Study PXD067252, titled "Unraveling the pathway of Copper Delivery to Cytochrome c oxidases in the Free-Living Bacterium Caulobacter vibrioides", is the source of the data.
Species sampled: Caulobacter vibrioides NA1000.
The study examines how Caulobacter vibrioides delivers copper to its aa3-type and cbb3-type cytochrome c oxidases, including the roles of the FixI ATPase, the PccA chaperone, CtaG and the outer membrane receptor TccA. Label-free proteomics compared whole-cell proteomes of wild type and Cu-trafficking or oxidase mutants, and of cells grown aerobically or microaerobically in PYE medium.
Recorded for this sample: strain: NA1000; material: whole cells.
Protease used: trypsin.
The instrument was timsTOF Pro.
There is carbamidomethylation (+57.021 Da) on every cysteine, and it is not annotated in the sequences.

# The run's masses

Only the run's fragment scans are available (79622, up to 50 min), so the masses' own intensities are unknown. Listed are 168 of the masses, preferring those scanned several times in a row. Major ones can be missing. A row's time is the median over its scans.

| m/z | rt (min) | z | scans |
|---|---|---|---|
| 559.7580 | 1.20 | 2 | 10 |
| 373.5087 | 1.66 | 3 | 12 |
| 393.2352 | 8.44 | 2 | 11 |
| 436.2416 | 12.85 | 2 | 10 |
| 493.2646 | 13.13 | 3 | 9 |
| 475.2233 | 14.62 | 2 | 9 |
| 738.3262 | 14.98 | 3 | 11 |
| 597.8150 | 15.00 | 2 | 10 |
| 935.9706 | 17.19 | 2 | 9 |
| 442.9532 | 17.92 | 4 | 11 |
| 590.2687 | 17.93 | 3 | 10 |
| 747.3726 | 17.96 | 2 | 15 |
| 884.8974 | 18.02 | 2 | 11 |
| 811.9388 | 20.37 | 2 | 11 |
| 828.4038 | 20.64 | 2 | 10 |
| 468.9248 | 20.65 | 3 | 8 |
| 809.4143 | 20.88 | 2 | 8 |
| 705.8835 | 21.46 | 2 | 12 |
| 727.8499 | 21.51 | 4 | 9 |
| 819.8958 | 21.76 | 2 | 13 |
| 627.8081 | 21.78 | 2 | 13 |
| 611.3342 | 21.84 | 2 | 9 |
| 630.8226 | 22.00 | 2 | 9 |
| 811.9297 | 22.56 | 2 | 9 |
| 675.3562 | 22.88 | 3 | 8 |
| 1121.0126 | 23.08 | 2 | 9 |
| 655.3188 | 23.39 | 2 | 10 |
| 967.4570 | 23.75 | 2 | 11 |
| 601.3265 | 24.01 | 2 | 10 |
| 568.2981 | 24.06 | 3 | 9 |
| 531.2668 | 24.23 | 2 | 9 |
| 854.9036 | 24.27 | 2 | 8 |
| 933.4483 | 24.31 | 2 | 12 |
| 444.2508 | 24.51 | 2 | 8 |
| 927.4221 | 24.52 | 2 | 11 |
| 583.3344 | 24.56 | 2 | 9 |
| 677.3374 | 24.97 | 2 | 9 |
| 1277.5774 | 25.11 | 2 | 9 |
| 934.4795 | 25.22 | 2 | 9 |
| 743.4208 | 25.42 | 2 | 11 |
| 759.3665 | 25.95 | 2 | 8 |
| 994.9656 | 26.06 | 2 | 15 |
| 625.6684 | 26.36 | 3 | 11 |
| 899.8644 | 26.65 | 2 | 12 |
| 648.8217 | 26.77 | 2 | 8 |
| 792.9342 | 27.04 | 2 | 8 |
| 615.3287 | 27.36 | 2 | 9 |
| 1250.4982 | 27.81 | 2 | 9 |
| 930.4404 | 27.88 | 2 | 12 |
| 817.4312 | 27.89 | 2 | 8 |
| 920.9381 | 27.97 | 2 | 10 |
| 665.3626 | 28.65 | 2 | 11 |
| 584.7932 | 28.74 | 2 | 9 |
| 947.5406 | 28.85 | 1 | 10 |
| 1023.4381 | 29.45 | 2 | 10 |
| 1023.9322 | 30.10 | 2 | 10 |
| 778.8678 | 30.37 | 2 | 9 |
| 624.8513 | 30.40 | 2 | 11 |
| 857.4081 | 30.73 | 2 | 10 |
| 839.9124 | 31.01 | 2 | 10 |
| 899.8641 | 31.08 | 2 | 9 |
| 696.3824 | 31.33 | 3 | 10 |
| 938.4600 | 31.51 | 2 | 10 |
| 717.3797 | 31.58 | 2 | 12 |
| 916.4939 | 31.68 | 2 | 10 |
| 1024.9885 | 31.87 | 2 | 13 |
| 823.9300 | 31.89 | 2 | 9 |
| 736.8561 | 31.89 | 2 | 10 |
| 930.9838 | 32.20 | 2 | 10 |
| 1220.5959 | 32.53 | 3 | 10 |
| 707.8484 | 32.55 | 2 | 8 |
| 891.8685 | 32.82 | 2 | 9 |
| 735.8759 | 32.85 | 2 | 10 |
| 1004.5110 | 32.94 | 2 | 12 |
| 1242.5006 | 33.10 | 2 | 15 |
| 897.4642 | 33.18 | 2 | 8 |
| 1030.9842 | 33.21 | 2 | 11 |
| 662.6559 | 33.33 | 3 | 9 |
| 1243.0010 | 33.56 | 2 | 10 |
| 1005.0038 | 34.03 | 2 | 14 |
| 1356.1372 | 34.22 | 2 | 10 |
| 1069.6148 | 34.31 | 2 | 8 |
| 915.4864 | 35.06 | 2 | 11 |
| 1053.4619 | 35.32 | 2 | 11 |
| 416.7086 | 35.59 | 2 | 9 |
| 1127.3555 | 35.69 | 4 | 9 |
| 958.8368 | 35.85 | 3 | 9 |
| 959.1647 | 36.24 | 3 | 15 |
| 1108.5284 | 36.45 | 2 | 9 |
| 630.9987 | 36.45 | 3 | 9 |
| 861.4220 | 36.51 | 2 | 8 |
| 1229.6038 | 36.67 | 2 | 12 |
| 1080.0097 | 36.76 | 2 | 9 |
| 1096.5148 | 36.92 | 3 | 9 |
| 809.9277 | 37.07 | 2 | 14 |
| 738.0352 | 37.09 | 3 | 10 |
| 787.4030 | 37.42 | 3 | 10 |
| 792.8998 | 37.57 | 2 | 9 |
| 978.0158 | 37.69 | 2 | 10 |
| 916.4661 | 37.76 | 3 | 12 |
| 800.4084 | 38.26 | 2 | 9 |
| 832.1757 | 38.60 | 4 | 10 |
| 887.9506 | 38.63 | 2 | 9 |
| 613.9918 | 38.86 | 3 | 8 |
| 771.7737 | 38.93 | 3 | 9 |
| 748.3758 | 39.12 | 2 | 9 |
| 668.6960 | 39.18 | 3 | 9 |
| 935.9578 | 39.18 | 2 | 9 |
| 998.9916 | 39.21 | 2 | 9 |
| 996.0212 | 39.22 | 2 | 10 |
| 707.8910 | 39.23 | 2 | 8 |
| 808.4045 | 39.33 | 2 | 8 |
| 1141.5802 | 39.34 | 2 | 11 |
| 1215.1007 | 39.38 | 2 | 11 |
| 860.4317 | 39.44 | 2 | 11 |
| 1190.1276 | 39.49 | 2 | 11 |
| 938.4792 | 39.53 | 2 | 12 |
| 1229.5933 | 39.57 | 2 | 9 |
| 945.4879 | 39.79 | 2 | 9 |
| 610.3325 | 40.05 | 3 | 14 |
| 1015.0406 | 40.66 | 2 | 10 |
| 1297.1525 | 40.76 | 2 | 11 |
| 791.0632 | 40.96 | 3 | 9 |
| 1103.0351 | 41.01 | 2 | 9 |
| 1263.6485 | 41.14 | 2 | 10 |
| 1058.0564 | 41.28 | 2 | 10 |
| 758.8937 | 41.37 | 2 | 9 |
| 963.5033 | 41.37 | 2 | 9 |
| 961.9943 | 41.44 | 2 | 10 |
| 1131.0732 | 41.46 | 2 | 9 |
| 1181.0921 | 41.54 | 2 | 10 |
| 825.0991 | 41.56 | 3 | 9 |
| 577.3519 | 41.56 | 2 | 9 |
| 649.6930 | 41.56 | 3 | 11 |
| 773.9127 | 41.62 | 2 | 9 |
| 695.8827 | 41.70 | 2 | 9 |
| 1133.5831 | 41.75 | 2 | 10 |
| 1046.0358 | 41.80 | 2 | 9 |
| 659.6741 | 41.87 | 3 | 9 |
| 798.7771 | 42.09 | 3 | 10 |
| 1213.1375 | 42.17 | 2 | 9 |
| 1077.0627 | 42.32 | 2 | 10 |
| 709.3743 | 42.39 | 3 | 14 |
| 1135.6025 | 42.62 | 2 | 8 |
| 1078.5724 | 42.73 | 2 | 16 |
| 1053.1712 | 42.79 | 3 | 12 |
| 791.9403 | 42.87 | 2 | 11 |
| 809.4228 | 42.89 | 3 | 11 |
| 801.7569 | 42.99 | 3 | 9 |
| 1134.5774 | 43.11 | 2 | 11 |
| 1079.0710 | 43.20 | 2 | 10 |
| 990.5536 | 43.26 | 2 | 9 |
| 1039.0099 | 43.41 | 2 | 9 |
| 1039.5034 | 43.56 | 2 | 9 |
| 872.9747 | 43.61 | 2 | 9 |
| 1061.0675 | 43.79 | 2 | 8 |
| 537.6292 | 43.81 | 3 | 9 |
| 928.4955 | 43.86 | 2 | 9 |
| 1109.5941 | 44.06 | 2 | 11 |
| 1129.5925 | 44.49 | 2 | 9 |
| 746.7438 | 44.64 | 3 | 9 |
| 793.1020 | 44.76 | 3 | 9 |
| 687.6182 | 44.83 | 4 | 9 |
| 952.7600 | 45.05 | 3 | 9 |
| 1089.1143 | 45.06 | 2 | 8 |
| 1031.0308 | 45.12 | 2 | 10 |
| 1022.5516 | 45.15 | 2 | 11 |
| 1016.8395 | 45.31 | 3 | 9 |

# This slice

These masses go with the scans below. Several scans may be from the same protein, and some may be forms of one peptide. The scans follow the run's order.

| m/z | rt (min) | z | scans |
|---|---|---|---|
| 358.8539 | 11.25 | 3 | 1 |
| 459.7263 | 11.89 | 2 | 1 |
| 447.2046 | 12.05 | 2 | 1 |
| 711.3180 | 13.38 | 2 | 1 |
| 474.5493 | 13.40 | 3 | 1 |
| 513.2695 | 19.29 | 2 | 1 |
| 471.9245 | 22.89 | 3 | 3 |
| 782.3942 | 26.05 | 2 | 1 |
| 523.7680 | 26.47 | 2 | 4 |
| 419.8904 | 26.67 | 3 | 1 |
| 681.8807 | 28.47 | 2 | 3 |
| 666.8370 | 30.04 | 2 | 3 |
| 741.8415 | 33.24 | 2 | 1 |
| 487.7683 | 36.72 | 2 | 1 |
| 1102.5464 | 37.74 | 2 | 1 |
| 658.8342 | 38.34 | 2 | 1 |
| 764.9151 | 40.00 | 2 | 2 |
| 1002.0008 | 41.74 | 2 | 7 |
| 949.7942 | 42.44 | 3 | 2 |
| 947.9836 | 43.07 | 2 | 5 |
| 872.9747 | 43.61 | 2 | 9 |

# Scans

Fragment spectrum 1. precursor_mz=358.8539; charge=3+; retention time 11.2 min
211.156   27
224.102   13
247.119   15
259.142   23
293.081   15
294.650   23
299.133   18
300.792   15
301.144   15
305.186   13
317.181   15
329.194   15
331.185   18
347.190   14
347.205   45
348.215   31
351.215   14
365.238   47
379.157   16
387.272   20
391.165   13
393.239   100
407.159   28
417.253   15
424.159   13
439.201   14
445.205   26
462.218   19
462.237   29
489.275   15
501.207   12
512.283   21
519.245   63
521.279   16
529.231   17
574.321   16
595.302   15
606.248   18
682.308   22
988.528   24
Proposed sequence: RVHYGDATR [99%]
Source protein: Glutathione-regulated potassium-efflux system protein kefB (kefB, A0A0H3C409)
Peak annotations: 347.205: y3 +ATR; 462.237: y4 +D; 519.245: y5 +G; 682.308: y6 +Y; 393.239: b3 +RVH; 259.142: y2-NH3; 329.194: y3-H2O; 445.205: y4-NH3; 595.302: b5-H2O; 365.238: a3; 407.159: YGDA internal

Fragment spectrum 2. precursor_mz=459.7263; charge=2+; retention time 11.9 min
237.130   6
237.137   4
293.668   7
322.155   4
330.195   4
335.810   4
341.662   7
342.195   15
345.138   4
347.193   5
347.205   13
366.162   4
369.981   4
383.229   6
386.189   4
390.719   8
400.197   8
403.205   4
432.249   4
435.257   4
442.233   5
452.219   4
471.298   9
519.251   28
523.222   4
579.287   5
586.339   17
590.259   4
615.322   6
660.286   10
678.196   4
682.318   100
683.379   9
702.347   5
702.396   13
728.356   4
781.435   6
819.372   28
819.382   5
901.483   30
Against scan 1, this peptide measures about 156.10 Da lighter. Recurring here: that scan's y3, y5 and y6. Moved by the same mass: scan 1's b3 to 237.137 (b2 here).
Proposed sequence: VHYGDATR [99%]
Source protein: Glutathione-regulated potassium-efflux system protein kefB (kefB, A0A0H3C409)
Peak annotations: 347.205: y3 +ATR; 519.251: y5 +GD; 682.318: y6 +Y; 341.662: y6(2+); 819.372: y7 +H; 237.137: b2 +VH; 400.197: b3 +Y

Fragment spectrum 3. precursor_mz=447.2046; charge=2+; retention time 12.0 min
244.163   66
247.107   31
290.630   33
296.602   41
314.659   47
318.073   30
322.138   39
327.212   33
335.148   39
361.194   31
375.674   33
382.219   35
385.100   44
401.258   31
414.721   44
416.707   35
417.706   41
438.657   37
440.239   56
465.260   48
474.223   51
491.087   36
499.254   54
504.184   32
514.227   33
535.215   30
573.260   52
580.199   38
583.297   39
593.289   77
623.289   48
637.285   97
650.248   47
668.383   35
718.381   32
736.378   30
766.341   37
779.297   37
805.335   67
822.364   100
Proposed sequence: AGQYDDPK [99%]
Source protein: Cytochrome cbb3 oxidase maturation protein ccoS (ccoS, A0A0H3C7F3)
Peak annotations: 244.163: y2 +PK; 474.223: y4 +DD; 637.285: y5 +Y; 822.364: y7 +GQ; 535.215: b5; 650.248: b6 +D; 805.335: y7-NH3

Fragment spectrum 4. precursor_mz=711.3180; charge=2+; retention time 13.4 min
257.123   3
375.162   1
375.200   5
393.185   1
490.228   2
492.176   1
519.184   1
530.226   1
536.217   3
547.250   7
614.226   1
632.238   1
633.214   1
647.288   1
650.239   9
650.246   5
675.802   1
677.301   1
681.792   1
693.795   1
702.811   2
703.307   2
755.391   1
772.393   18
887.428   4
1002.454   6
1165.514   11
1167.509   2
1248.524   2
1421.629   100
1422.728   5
Compared with scan 3, this peptide measures about 528.23 Da heavier. The peaks in common include scan 3's b6. Shifted by that mass: scan 3's y2 to 772.393 (y7 here), y4 to 1002.454 (y9 here), y5 to 1165.514 (y10 here).
Proposed sequence: AGQYDDPKGDAER [99%]
Source protein: Cytochrome cbb3 oxidase maturation protein ccoS (ccoS, A0A0H3C7F3)
Peak annotations: 375.200: y3 +AER; 490.228: y4 +D; 547.250: y5 +G; 772.393: y7 +PK; 887.428: y8 +D; 1002.454: y9 +D; 1165.514: y10 +Y; 647.288: y11(2+) +Q; 675.802: y12(2+) +G; 257.123: b3 +AGQ; 650.239: b6 +YDD; 530.226: y5-NH3; 632.238: b6-H2O; 633.214: b6-NH3; 702.811: p-NH3(2+); 1421.629: p; 703.307: p-NH3(2+) 13C

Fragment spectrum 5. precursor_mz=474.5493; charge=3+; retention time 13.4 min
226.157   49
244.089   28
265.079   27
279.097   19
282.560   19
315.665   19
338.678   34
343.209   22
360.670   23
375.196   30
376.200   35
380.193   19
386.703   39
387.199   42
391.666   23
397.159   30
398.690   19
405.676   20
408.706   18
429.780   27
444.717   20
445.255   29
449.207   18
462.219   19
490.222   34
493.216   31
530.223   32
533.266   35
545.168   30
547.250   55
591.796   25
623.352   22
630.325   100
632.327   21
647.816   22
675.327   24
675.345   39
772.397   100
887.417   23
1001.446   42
Same neutral mass as scan 4, in a different charge state and at about the same time. Shared peaks include scan 4's y3, y4, y5, y7 and y8.
Proposed sequence: AGQYDDPKGDAER [99%]
Source protein: Cytochrome cbb3 oxidase maturation protein ccoS (ccoS, A0A0H3C7F3)
Peak annotations: 375.196: y3 +AER; 490.222: y4 +D; 547.250: y5 +G; 675.345: y6 +K; 772.397: y7 +P; 386.703: y7(2+); 887.417: y8 +D; 530.223: y5-NH3; 493.216: y9-NH3(2+)

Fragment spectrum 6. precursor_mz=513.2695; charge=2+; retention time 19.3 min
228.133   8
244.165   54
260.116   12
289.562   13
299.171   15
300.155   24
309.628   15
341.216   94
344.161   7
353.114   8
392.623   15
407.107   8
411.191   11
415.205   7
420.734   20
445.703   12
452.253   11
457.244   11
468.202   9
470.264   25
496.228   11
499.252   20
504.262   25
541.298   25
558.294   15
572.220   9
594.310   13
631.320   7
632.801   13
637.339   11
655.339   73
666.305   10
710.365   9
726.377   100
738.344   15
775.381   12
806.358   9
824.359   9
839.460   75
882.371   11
Proposed sequence: GELANAEPPK [99%]
Source protein: Phosphoribosylamine--glycine ligase (purD, Q9ABD2)
Peak annotations: 244.165: y2 +PK; 341.216: y3 +P; 470.264: y4 +E; 541.298: y5 +A; 655.339: y6 +N; 726.377: y7 +A; 839.460: y8 +L; 300.155: b3 +GEL; 452.253: y4-H2O; 468.202: b5-NH3; 504.262: p-H2O(2+); 299.171: LAN internal

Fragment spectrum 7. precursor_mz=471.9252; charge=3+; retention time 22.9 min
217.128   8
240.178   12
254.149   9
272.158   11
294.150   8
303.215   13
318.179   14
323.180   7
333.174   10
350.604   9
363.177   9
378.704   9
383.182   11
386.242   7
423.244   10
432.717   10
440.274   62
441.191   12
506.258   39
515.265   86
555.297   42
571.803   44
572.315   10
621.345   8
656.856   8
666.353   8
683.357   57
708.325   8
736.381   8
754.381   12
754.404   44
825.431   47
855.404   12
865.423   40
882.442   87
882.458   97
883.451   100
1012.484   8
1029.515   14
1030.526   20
Proposed sequence: TAVLFGAAQDHKR [99%]
Source protein: Phosphoribosylamine--glycine ligase (purD, Q9ABD2)
Peak annotations: 303.215: y2 +KR; 440.274: y3 +H; 555.297: y4 +D; 683.357: y5 +Q; 754.404: y6 +A; 825.431: y7 +A; 882.458: y8 +G; 1029.515: y9 +F; 515.265: y9(2+); 571.803: y10(2+) +L; 621.345: y11(2+) +V; 656.856: y12(2+) +A; 272.158: b3 +TAV; 423.244: y3-NH3; 333.174: y5-H2O(2+); 736.381: y6-H2O; 865.423: y8-NH3; 432.717: y8-H2O(2+); 1012.484: y9-NH3; 506.258: y9-H2O(2+); 254.149: b3-H2O; 318.179: LFG internal

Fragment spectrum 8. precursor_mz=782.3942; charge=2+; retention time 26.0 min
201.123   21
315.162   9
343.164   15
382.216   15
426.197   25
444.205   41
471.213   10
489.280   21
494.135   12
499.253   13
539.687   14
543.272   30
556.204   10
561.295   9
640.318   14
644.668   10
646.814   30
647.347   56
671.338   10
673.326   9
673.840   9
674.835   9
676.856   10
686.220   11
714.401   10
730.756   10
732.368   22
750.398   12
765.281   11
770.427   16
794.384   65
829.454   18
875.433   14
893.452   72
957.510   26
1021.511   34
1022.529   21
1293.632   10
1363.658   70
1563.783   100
Proposed sequence: TVAGDVQVM[+15.9949]SAGSGIR [99%]
Source protein: Pirin-like protein CC_1473 (CC_1473, P58113)
Peak annotations: 489.280: y5; 647.347: y7 +SA; 794.384: y8 +M[+15.9949]; 893.452: y9 +V; 1021.511: y10 +Q; 646.814: y13(2+) +GDV; 1363.658: y14 +A; 201.123: b2 +TV; 444.205: b5 +AGD; 543.272: b6 +V; 671.338: b7 +Q; 829.454: y9-CH4SO; 875.433: y9-H2O; 957.510: y10-CH4SO; 673.326: y14-H2O(2+); 426.197: b5-H2O; 750.398: p-CH4SO(2+); 1563.783: p; 343.164: DVQ internal

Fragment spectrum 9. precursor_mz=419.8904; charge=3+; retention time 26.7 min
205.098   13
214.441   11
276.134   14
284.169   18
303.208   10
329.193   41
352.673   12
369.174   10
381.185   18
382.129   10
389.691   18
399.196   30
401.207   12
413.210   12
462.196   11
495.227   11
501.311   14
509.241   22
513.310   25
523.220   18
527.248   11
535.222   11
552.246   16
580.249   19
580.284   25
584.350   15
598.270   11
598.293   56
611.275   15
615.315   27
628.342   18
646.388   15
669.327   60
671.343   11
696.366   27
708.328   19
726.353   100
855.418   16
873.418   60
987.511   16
Against scan 7, the neutral mass is about 156.10 Da lighter. Moved by the same mass: that scan's y3 to 284.169 (y2 here), y4 to 399.196 (y3 here), y5 to 527.248 (y4 here), y6 to 598.293 (y5 here), y7 to 669.327 (y6 here).
Proposed sequence: TAVLFGAAQDHK [99%]
Source protein: Phosphoribosylamine--glycine ligase (purD, Q9ABD2)
Peak annotations: 284.169: y2 +HK; 399.196: y3 +D; 527.248: y4 +Q; 598.293: y5 +A; 669.327: y6 +A; 726.353: y7 +G; 873.418: y8 +F; 381.185: y3-H2O; 509.241: y4-H2O; 580.284: y5-H2O; 708.328: y7-H2O; 855.418: y8-H2O; 205.098: FG internal; 276.134: FGA internal

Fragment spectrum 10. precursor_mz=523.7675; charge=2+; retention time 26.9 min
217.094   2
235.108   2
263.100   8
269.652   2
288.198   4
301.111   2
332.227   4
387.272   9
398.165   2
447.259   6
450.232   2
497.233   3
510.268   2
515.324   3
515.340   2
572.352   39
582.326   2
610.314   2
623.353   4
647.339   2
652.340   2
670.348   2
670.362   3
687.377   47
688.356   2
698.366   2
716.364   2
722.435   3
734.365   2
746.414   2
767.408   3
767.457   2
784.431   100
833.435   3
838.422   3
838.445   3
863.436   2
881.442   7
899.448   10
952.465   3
Proposed sequence: FDPDGQVIR [99%]
Source protein: Flagellar M-ring protein (fliF, Q04954)
Peak annotations: 288.198: y2 +IR; 387.272: y3 +V; 515.324: y4 +Q; 572.352: y5 +G; 687.377: y6 +D; 784.431: y7 +P; 899.448: y8 +D; 450.232: y8(2+); 263.100: b2 +FD; 670.348: y6-NH3; 767.408: y7-NH3; 881.442: y8-H2O; 235.108: a2; 301.111: DGQ internal; 398.165: PDGQ internal; 497.233: PDGQV internal; 610.314: PDGQVI internal

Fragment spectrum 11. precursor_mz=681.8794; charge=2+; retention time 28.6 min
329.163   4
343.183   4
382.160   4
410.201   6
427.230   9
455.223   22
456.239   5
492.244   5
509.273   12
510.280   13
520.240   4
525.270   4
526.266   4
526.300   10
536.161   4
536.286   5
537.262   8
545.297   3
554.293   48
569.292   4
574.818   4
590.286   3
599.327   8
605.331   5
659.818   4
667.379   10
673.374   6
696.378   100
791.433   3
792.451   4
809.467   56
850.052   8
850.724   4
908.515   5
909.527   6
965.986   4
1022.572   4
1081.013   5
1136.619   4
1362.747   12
Proposed sequence: NLSAPAPGQVALAGP [25%]
Source protein: a variant or close relative of Flagellar M-ring protein (fliF, Q04954), if the peptide is right
Peak annotations: 809.467: y9; 554.293: b6; 536.286: b6-H2O; 537.262: b6-NH3; 526.300: a6

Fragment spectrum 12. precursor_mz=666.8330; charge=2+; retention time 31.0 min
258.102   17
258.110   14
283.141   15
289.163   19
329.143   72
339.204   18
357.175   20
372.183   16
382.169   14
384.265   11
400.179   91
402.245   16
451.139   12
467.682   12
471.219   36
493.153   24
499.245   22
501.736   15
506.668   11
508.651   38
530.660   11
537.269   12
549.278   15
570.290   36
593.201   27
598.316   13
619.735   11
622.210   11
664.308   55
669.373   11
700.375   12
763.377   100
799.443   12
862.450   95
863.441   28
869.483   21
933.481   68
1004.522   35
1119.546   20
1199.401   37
Proposed sequence: AAADAAVVDM[+15.9949]LGGR [99%]
Source protein: Phosphoribosylamine--glycine ligase (purD, Q9ABD2)
Peak annotations: 289.163: y3 +GGR; 402.245: y4 +L; 549.278: y5 +M[+15.9949]; 664.308: y6 +D; 763.377: y7 +V; 862.450: y8 +V; 933.481: y9 +A; 1004.522: y10 +A; 1119.546: y11 +D; 329.143: b4; 400.179: b5 +A; 471.219: b6 +A; 570.290: b7 +V; 869.483: y9-CH4SO; 382.169: b5-H2O; 258.110: AAD internal; 357.175: DAAV internal

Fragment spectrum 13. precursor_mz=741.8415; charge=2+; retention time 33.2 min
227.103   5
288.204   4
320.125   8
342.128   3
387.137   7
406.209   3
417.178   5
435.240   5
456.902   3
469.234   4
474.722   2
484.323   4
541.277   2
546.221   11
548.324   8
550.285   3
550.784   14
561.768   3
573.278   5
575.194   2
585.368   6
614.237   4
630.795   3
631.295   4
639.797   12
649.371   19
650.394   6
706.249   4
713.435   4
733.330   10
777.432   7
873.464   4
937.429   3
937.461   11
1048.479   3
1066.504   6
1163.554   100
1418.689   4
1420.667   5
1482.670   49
Proposed sequence: FGDPECQTLM[+15.9949]LR [99%]
Source protein: Phosphoribosylamine--glycine ligase (purD, Q9ABD2)
Peak annotations: 288.204: y2 +LR; 435.240: y3 +M[+15.9949]; 548.324: y4 +L; 649.371: y5 +T; 777.432: y6 +Q; 937.461: y7 +C; 469.234: y7(2+); 1066.504: y8 +E; 1163.554: y9 +P; 639.797: y10(2+) +D; 320.125: b3 +FGD; 417.178: b4 +P; 546.221: b5 +E; 706.249: b6 +C; 484.323: y4-CH4SO; 713.435: y6-CH4SO; 873.464: y7-CH4SO; 573.278: y9-H2O(2+); 630.795: y10-H2O(2+); 733.330: p-NH3(2+); 1482.670: p; 227.103: PE internal; 342.128: DPE internal; 387.137: PEC internal; 631.295: y10-H2O(2+) 13C

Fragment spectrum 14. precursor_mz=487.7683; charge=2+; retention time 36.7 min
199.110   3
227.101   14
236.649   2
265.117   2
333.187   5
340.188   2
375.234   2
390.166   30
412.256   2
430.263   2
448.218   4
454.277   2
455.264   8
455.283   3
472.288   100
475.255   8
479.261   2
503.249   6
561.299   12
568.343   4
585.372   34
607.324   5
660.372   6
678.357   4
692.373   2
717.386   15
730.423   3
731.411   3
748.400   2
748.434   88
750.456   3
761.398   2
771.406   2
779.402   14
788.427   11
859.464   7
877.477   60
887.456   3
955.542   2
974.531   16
Proposed sequence: PEYLPLSR [99%]
Source protein: Ceramide hydroxylase (cerH, A0A0H3C677)
Peak annotations: 375.234: y3 +LSR; 472.288: y4 +P; 236.649: y4(2+); 585.372: y5 +L; 748.434: y6 +Y; 877.477: y7 +E; 227.101: b2 +PE; 390.166: b3 +Y; 503.249: b4 +L; 454.277: y4-H2O; 455.264: y4-NH3; 568.343: y5-NH3; 730.423: y6-H2O; 731.411: y6-NH3; 859.464: y7-H2O; 199.110: a2; 475.255: a4; 479.261: p-NH3(2+); 974.531: p

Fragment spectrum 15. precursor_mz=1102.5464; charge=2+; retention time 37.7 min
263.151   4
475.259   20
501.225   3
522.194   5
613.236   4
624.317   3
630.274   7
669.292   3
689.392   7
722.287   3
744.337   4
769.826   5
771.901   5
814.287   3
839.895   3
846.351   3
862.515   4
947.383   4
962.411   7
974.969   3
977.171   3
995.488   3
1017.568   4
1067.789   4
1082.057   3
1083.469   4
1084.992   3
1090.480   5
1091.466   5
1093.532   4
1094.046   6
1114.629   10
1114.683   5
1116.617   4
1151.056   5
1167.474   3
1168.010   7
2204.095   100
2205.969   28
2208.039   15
Proposed sequence: QLFEEDAEQPSAAVTIGVGSR [90%]
Source protein: Flagellar M-ring protein (fliF, Q04954)
Peak annotations: 475.259: y5; 689.392: y7 +TI; 1017.568: y11; 1114.629: y12 +P; 962.411: b8; 1090.480: b9 +Q; 501.225: b4-NH3; 630.274: b5-NH3; 1093.532: p-H2O(2+); 1094.046: p-NH3(2+); 2204.095: p

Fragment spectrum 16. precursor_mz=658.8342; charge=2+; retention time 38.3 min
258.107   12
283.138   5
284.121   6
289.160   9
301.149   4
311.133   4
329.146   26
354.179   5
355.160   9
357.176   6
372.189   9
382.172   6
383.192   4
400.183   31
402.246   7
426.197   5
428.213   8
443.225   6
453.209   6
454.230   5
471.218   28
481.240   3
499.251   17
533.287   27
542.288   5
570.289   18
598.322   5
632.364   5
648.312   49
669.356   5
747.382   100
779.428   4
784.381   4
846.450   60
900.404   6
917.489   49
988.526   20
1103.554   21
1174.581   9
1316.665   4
Relative to scan 12, this peptide measures about 16.00 Da lighter. Shared peaks include scan 12's b4, b5, b6, b7, y3 and y4. Moved by the same mass: that scan's y5 to 533.287, y6 to 648.312, y7 to 747.382, y8 to 846.450, y9 to 917.489.
Proposed sequence: AAADAAVVDMLGGR [99%]
Source protein: Phosphoribosylamine--glycine ligase (purD, Q9ABD2)
Peak annotations: 289.160: y3 +GGR; 402.246: y4 +L; 533.287: y5 +M; 648.312: y6 +D; 747.382: y7 +V; 846.450: y8 +V; 917.489: y9 +A; 988.526: y10 +A; 1103.554: y11 +D; 1174.581: y12 +A; 329.146: b4; 400.183: b5 +A; 471.218: b6 +A; 570.289: b7 +V; 669.356: b8 +V; 784.381: b9 +D; 311.133: b4-H2O; 382.172: b5-H2O; 453.209: b6-H2O; 301.149: a4; 372.189: a5; 443.225: a6; 1316.665: p; 258.107: AAD internal; 357.176: DAAV internal

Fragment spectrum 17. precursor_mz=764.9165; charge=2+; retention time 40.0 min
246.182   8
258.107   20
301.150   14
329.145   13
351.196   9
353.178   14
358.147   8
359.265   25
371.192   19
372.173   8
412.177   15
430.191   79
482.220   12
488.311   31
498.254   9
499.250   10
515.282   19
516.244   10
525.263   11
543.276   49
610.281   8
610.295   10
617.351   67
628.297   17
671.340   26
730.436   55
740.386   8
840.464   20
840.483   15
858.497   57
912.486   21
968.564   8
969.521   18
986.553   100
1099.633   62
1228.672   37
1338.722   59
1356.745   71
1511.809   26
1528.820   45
Proposed sequence: TAQEIQQIEELVK [99%]
Source protein: Flagellar M-ring protein (fliF, Q04954)
Peak annotations: 246.182: y2 +VK; 359.265: y3 +L; 488.311: y4 +E; 617.351: y5 +E; 730.436: y6 +I; 858.497: y7 +Q; 986.553: y8 +Q; 1099.633: y9 +I; 1228.672: y10 +E; 1356.745: y11 +Q; 301.150: b3 +TAQ; 430.191: b4 +E; 543.276: b5 +I; 671.340: b6 +Q; 912.486: b8 +QI; 840.483: y7-H2O; 969.521: y8-NH3; 1338.722: y11-H2O; 412.177: b4-H2O; 525.263: b5-H2O; 515.282: a5; 1528.820: p; 258.107: QE internal; 329.145: AQE internal; 371.192: QEI internal; 499.250: QEIQ internal

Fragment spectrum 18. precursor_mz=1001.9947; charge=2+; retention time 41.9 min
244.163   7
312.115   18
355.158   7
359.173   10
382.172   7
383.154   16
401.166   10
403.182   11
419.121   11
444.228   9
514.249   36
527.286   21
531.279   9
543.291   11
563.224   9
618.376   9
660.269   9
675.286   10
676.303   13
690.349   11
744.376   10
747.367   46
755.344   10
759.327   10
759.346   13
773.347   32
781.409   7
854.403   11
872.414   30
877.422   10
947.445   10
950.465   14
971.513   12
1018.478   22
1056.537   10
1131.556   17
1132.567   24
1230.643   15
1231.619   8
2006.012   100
Proposed sequence: EEAAICVVLAAEGYPDAPK [99%]
Source protein: Phosphoribosylamine--glycine ligase (purD, Q9ABD2)
Peak annotations: 244.163: y2 +PK; 527.286: y5 +PDA; 690.349: y6 +Y; 747.367: y7 +G; 947.445: y9 +AE; 1018.478: y10 +A; 1131.556: y11 +L; 1230.643: y12 +V; 401.166: b4; 514.249: b5 +I; 773.347: b7 +CV; 872.414: b8 +V; 1056.537: b10 +LA; 312.115: b3-H2O; 383.154: b4-H2O; 755.344: b7-H2O; 854.403: b8-H2O; 359.173: CVV internal; 444.228: AICV internal

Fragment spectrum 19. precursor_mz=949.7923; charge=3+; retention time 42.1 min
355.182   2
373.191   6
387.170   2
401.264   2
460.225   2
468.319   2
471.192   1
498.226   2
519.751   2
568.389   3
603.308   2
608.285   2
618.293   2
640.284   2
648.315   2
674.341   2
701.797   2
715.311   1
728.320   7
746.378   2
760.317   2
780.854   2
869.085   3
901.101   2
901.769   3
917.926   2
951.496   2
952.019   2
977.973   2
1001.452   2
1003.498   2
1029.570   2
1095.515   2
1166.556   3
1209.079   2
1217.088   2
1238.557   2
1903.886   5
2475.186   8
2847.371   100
Proposed sequence: FPQPEDQGLEEQGLLAGFDKNDIMR [90%]
Source protein: Flagellar M-ring protein (fliF, Q04954)
Peak annotations: 648.315: y5; 519.751: y8(2+) +FDK; 1095.515: y9 +G; 1166.556: y10 +A; 1003.498: y18(2+); 2475.186: y22; 373.191: b3 +FPQ; 355.182: b3-H2O

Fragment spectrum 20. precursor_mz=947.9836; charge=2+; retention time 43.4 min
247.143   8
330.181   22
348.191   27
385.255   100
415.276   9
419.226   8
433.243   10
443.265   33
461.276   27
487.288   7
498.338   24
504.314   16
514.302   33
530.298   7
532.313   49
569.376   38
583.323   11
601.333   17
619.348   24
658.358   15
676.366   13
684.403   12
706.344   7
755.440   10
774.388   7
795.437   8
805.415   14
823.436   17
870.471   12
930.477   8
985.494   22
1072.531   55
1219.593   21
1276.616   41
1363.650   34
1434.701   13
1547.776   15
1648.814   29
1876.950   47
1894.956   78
Proposed sequence: FVTLASGFSDDADALPIR [99%]
Source protein: Pirin-like protein CC_1473 (CC_1473, P58113)
Peak annotations: 385.255: y3 +PIR; 498.338: y4 +L; 569.376: y5 +A; 684.403: y6 +D; 755.440: y7 +A; 870.471: y8 +D; 985.494: y9 +D; 1072.531: y10 +S; 1219.593: y11 +F; 1276.616: y12 +G; 1363.650: y13 +S; 1547.776: y15 +LA; 774.388: y15(2+); 1648.814: y16 +T; 247.143: b2 +FV; 348.191: b3 +T; 461.276: b4 +L; 532.313: b5 +A; 619.348: b6 +S; 676.366: b7 +G; 823.436: b8 +F; 330.181: b3-H2O; 443.265: b4-H2O; 514.302: b5-H2O; 601.333: b6-H2O; 658.358: b7-H2O; 504.314: a5; 795.437: a8; 1894.956: p

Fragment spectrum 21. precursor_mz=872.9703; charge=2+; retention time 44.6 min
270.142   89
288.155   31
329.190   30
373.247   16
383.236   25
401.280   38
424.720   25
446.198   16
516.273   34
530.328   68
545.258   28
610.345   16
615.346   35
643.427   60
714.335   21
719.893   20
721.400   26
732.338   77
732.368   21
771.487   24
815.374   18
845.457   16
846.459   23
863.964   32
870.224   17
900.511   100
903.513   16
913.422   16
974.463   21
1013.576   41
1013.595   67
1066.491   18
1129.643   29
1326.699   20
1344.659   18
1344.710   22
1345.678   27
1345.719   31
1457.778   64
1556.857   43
Proposed sequence: STVLDTDIEQIELLR [99%]
Source protein: Glutathione-regulated potassium-efflux system protein kefB (kefB, A0A0H3C409)
Peak annotations: 401.280: y3 +LLR; 530.328: y4 +E; 643.427: y5 +I; 771.487: y6 +Q; 900.511: y7 +E; 1013.595: y8 +I; 615.346: y10(2+) +TD; 1344.710: y11 +D; 1457.778: y12 +L; 1556.857: y13 +V; 288.155: b3 +STV; 516.273: b5 +LD; 732.338: b7 +TD; 974.463: b9 +IE; 1344.659: b12 +QIE; 1326.699: y11-H2O; 270.142: b3-H2O; 383.236: b4-H2O; 714.335: b7-H2O; 863.964: p-H2O(2+); 1345.719: y11 13C

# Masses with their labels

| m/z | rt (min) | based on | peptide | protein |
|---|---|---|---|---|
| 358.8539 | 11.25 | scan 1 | RVHYGDATR | kefB |
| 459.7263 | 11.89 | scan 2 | VHYGDATR | kefB |
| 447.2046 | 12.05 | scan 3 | AGQYDDPK | ccoS |
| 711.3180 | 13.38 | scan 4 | AGQYDDPKGDAER | ccoS |
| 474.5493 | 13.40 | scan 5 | AGQYDDPKGDAER | ccoS |
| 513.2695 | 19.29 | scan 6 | GELANAEPPK | purD |
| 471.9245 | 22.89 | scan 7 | TAVLFGAAQDHKR | purD |
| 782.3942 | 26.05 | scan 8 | TVAGDVQVM[+15.9949]SAGSGIR | CC_1473 |
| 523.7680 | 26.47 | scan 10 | FDPDGQVIR | fliF |
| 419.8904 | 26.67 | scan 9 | TAVLFGAAQDHK | purD |
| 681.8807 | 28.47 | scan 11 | NLSAPAPGQVALAGP (only a guess) | a variant or close relative of fliF, if the peptide is right |
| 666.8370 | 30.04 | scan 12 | AAADAAVVDM[+15.9949]LGGR | purD |
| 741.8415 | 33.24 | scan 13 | FGDPECQTLM[+15.9949]LR | purD |
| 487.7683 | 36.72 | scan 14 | PEYLPLSR | cerH |
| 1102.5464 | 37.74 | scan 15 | QLFEEDAEQPSAAVTIGVGSR | fliF |
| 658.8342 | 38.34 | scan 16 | AAADAAVVDMLGGR | purD |
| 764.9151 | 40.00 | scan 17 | TAQEIQQIEELVK | fliF |
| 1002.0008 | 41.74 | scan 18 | EEAAICVVLAAEGYPDAPK | purD |
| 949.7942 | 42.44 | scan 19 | FPQPEDQGLEEQGLLAGFDKNDIMR | fliF |
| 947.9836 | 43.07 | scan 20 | FVTLASGFSDDADALPIR | CC_1473 |
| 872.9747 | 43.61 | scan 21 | STVLDTDIEQIELLR | kefB |

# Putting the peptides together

- Scans 1, 2 and 21: 3 peptides of Glutathione-regulated potassium-efflux system protein kefB (kefB, A0A0H3C409). These scans cover residues 440-454 and 459-467 of its 633 residues.
- Scans 3, 4 and 5: 2 peptides of Cytochrome cbb3 oxidase maturation protein ccoS (ccoS, A0A0H3C7F3). These scans cover residues 28-40 of its 55 residues.
- Scans 6, 7, 9, 12, 13, 16 and 18: 6 peptides of Phosphoribosylamine--glycine ligase (purD, Q9ABD2). These scans cover residues 163-176, 205-217, 290-301, 316-325 and 328-346 of its 427 residues.
- Scans 8 and 20: 2 peptides of Pirin-like protein CC_1473 (CC_1473, P58113). These scans cover residues 85-100 and 143-160 of its 232 residues.
- Scans 10, 15, 17 and 19: 4 peptides of Flagellar M-ring protein (fliF, Q04954). These scans cover residues 137-157, 254-262, 358-370 and 390-414 of its 536 residues. Scan 11 may belong here too.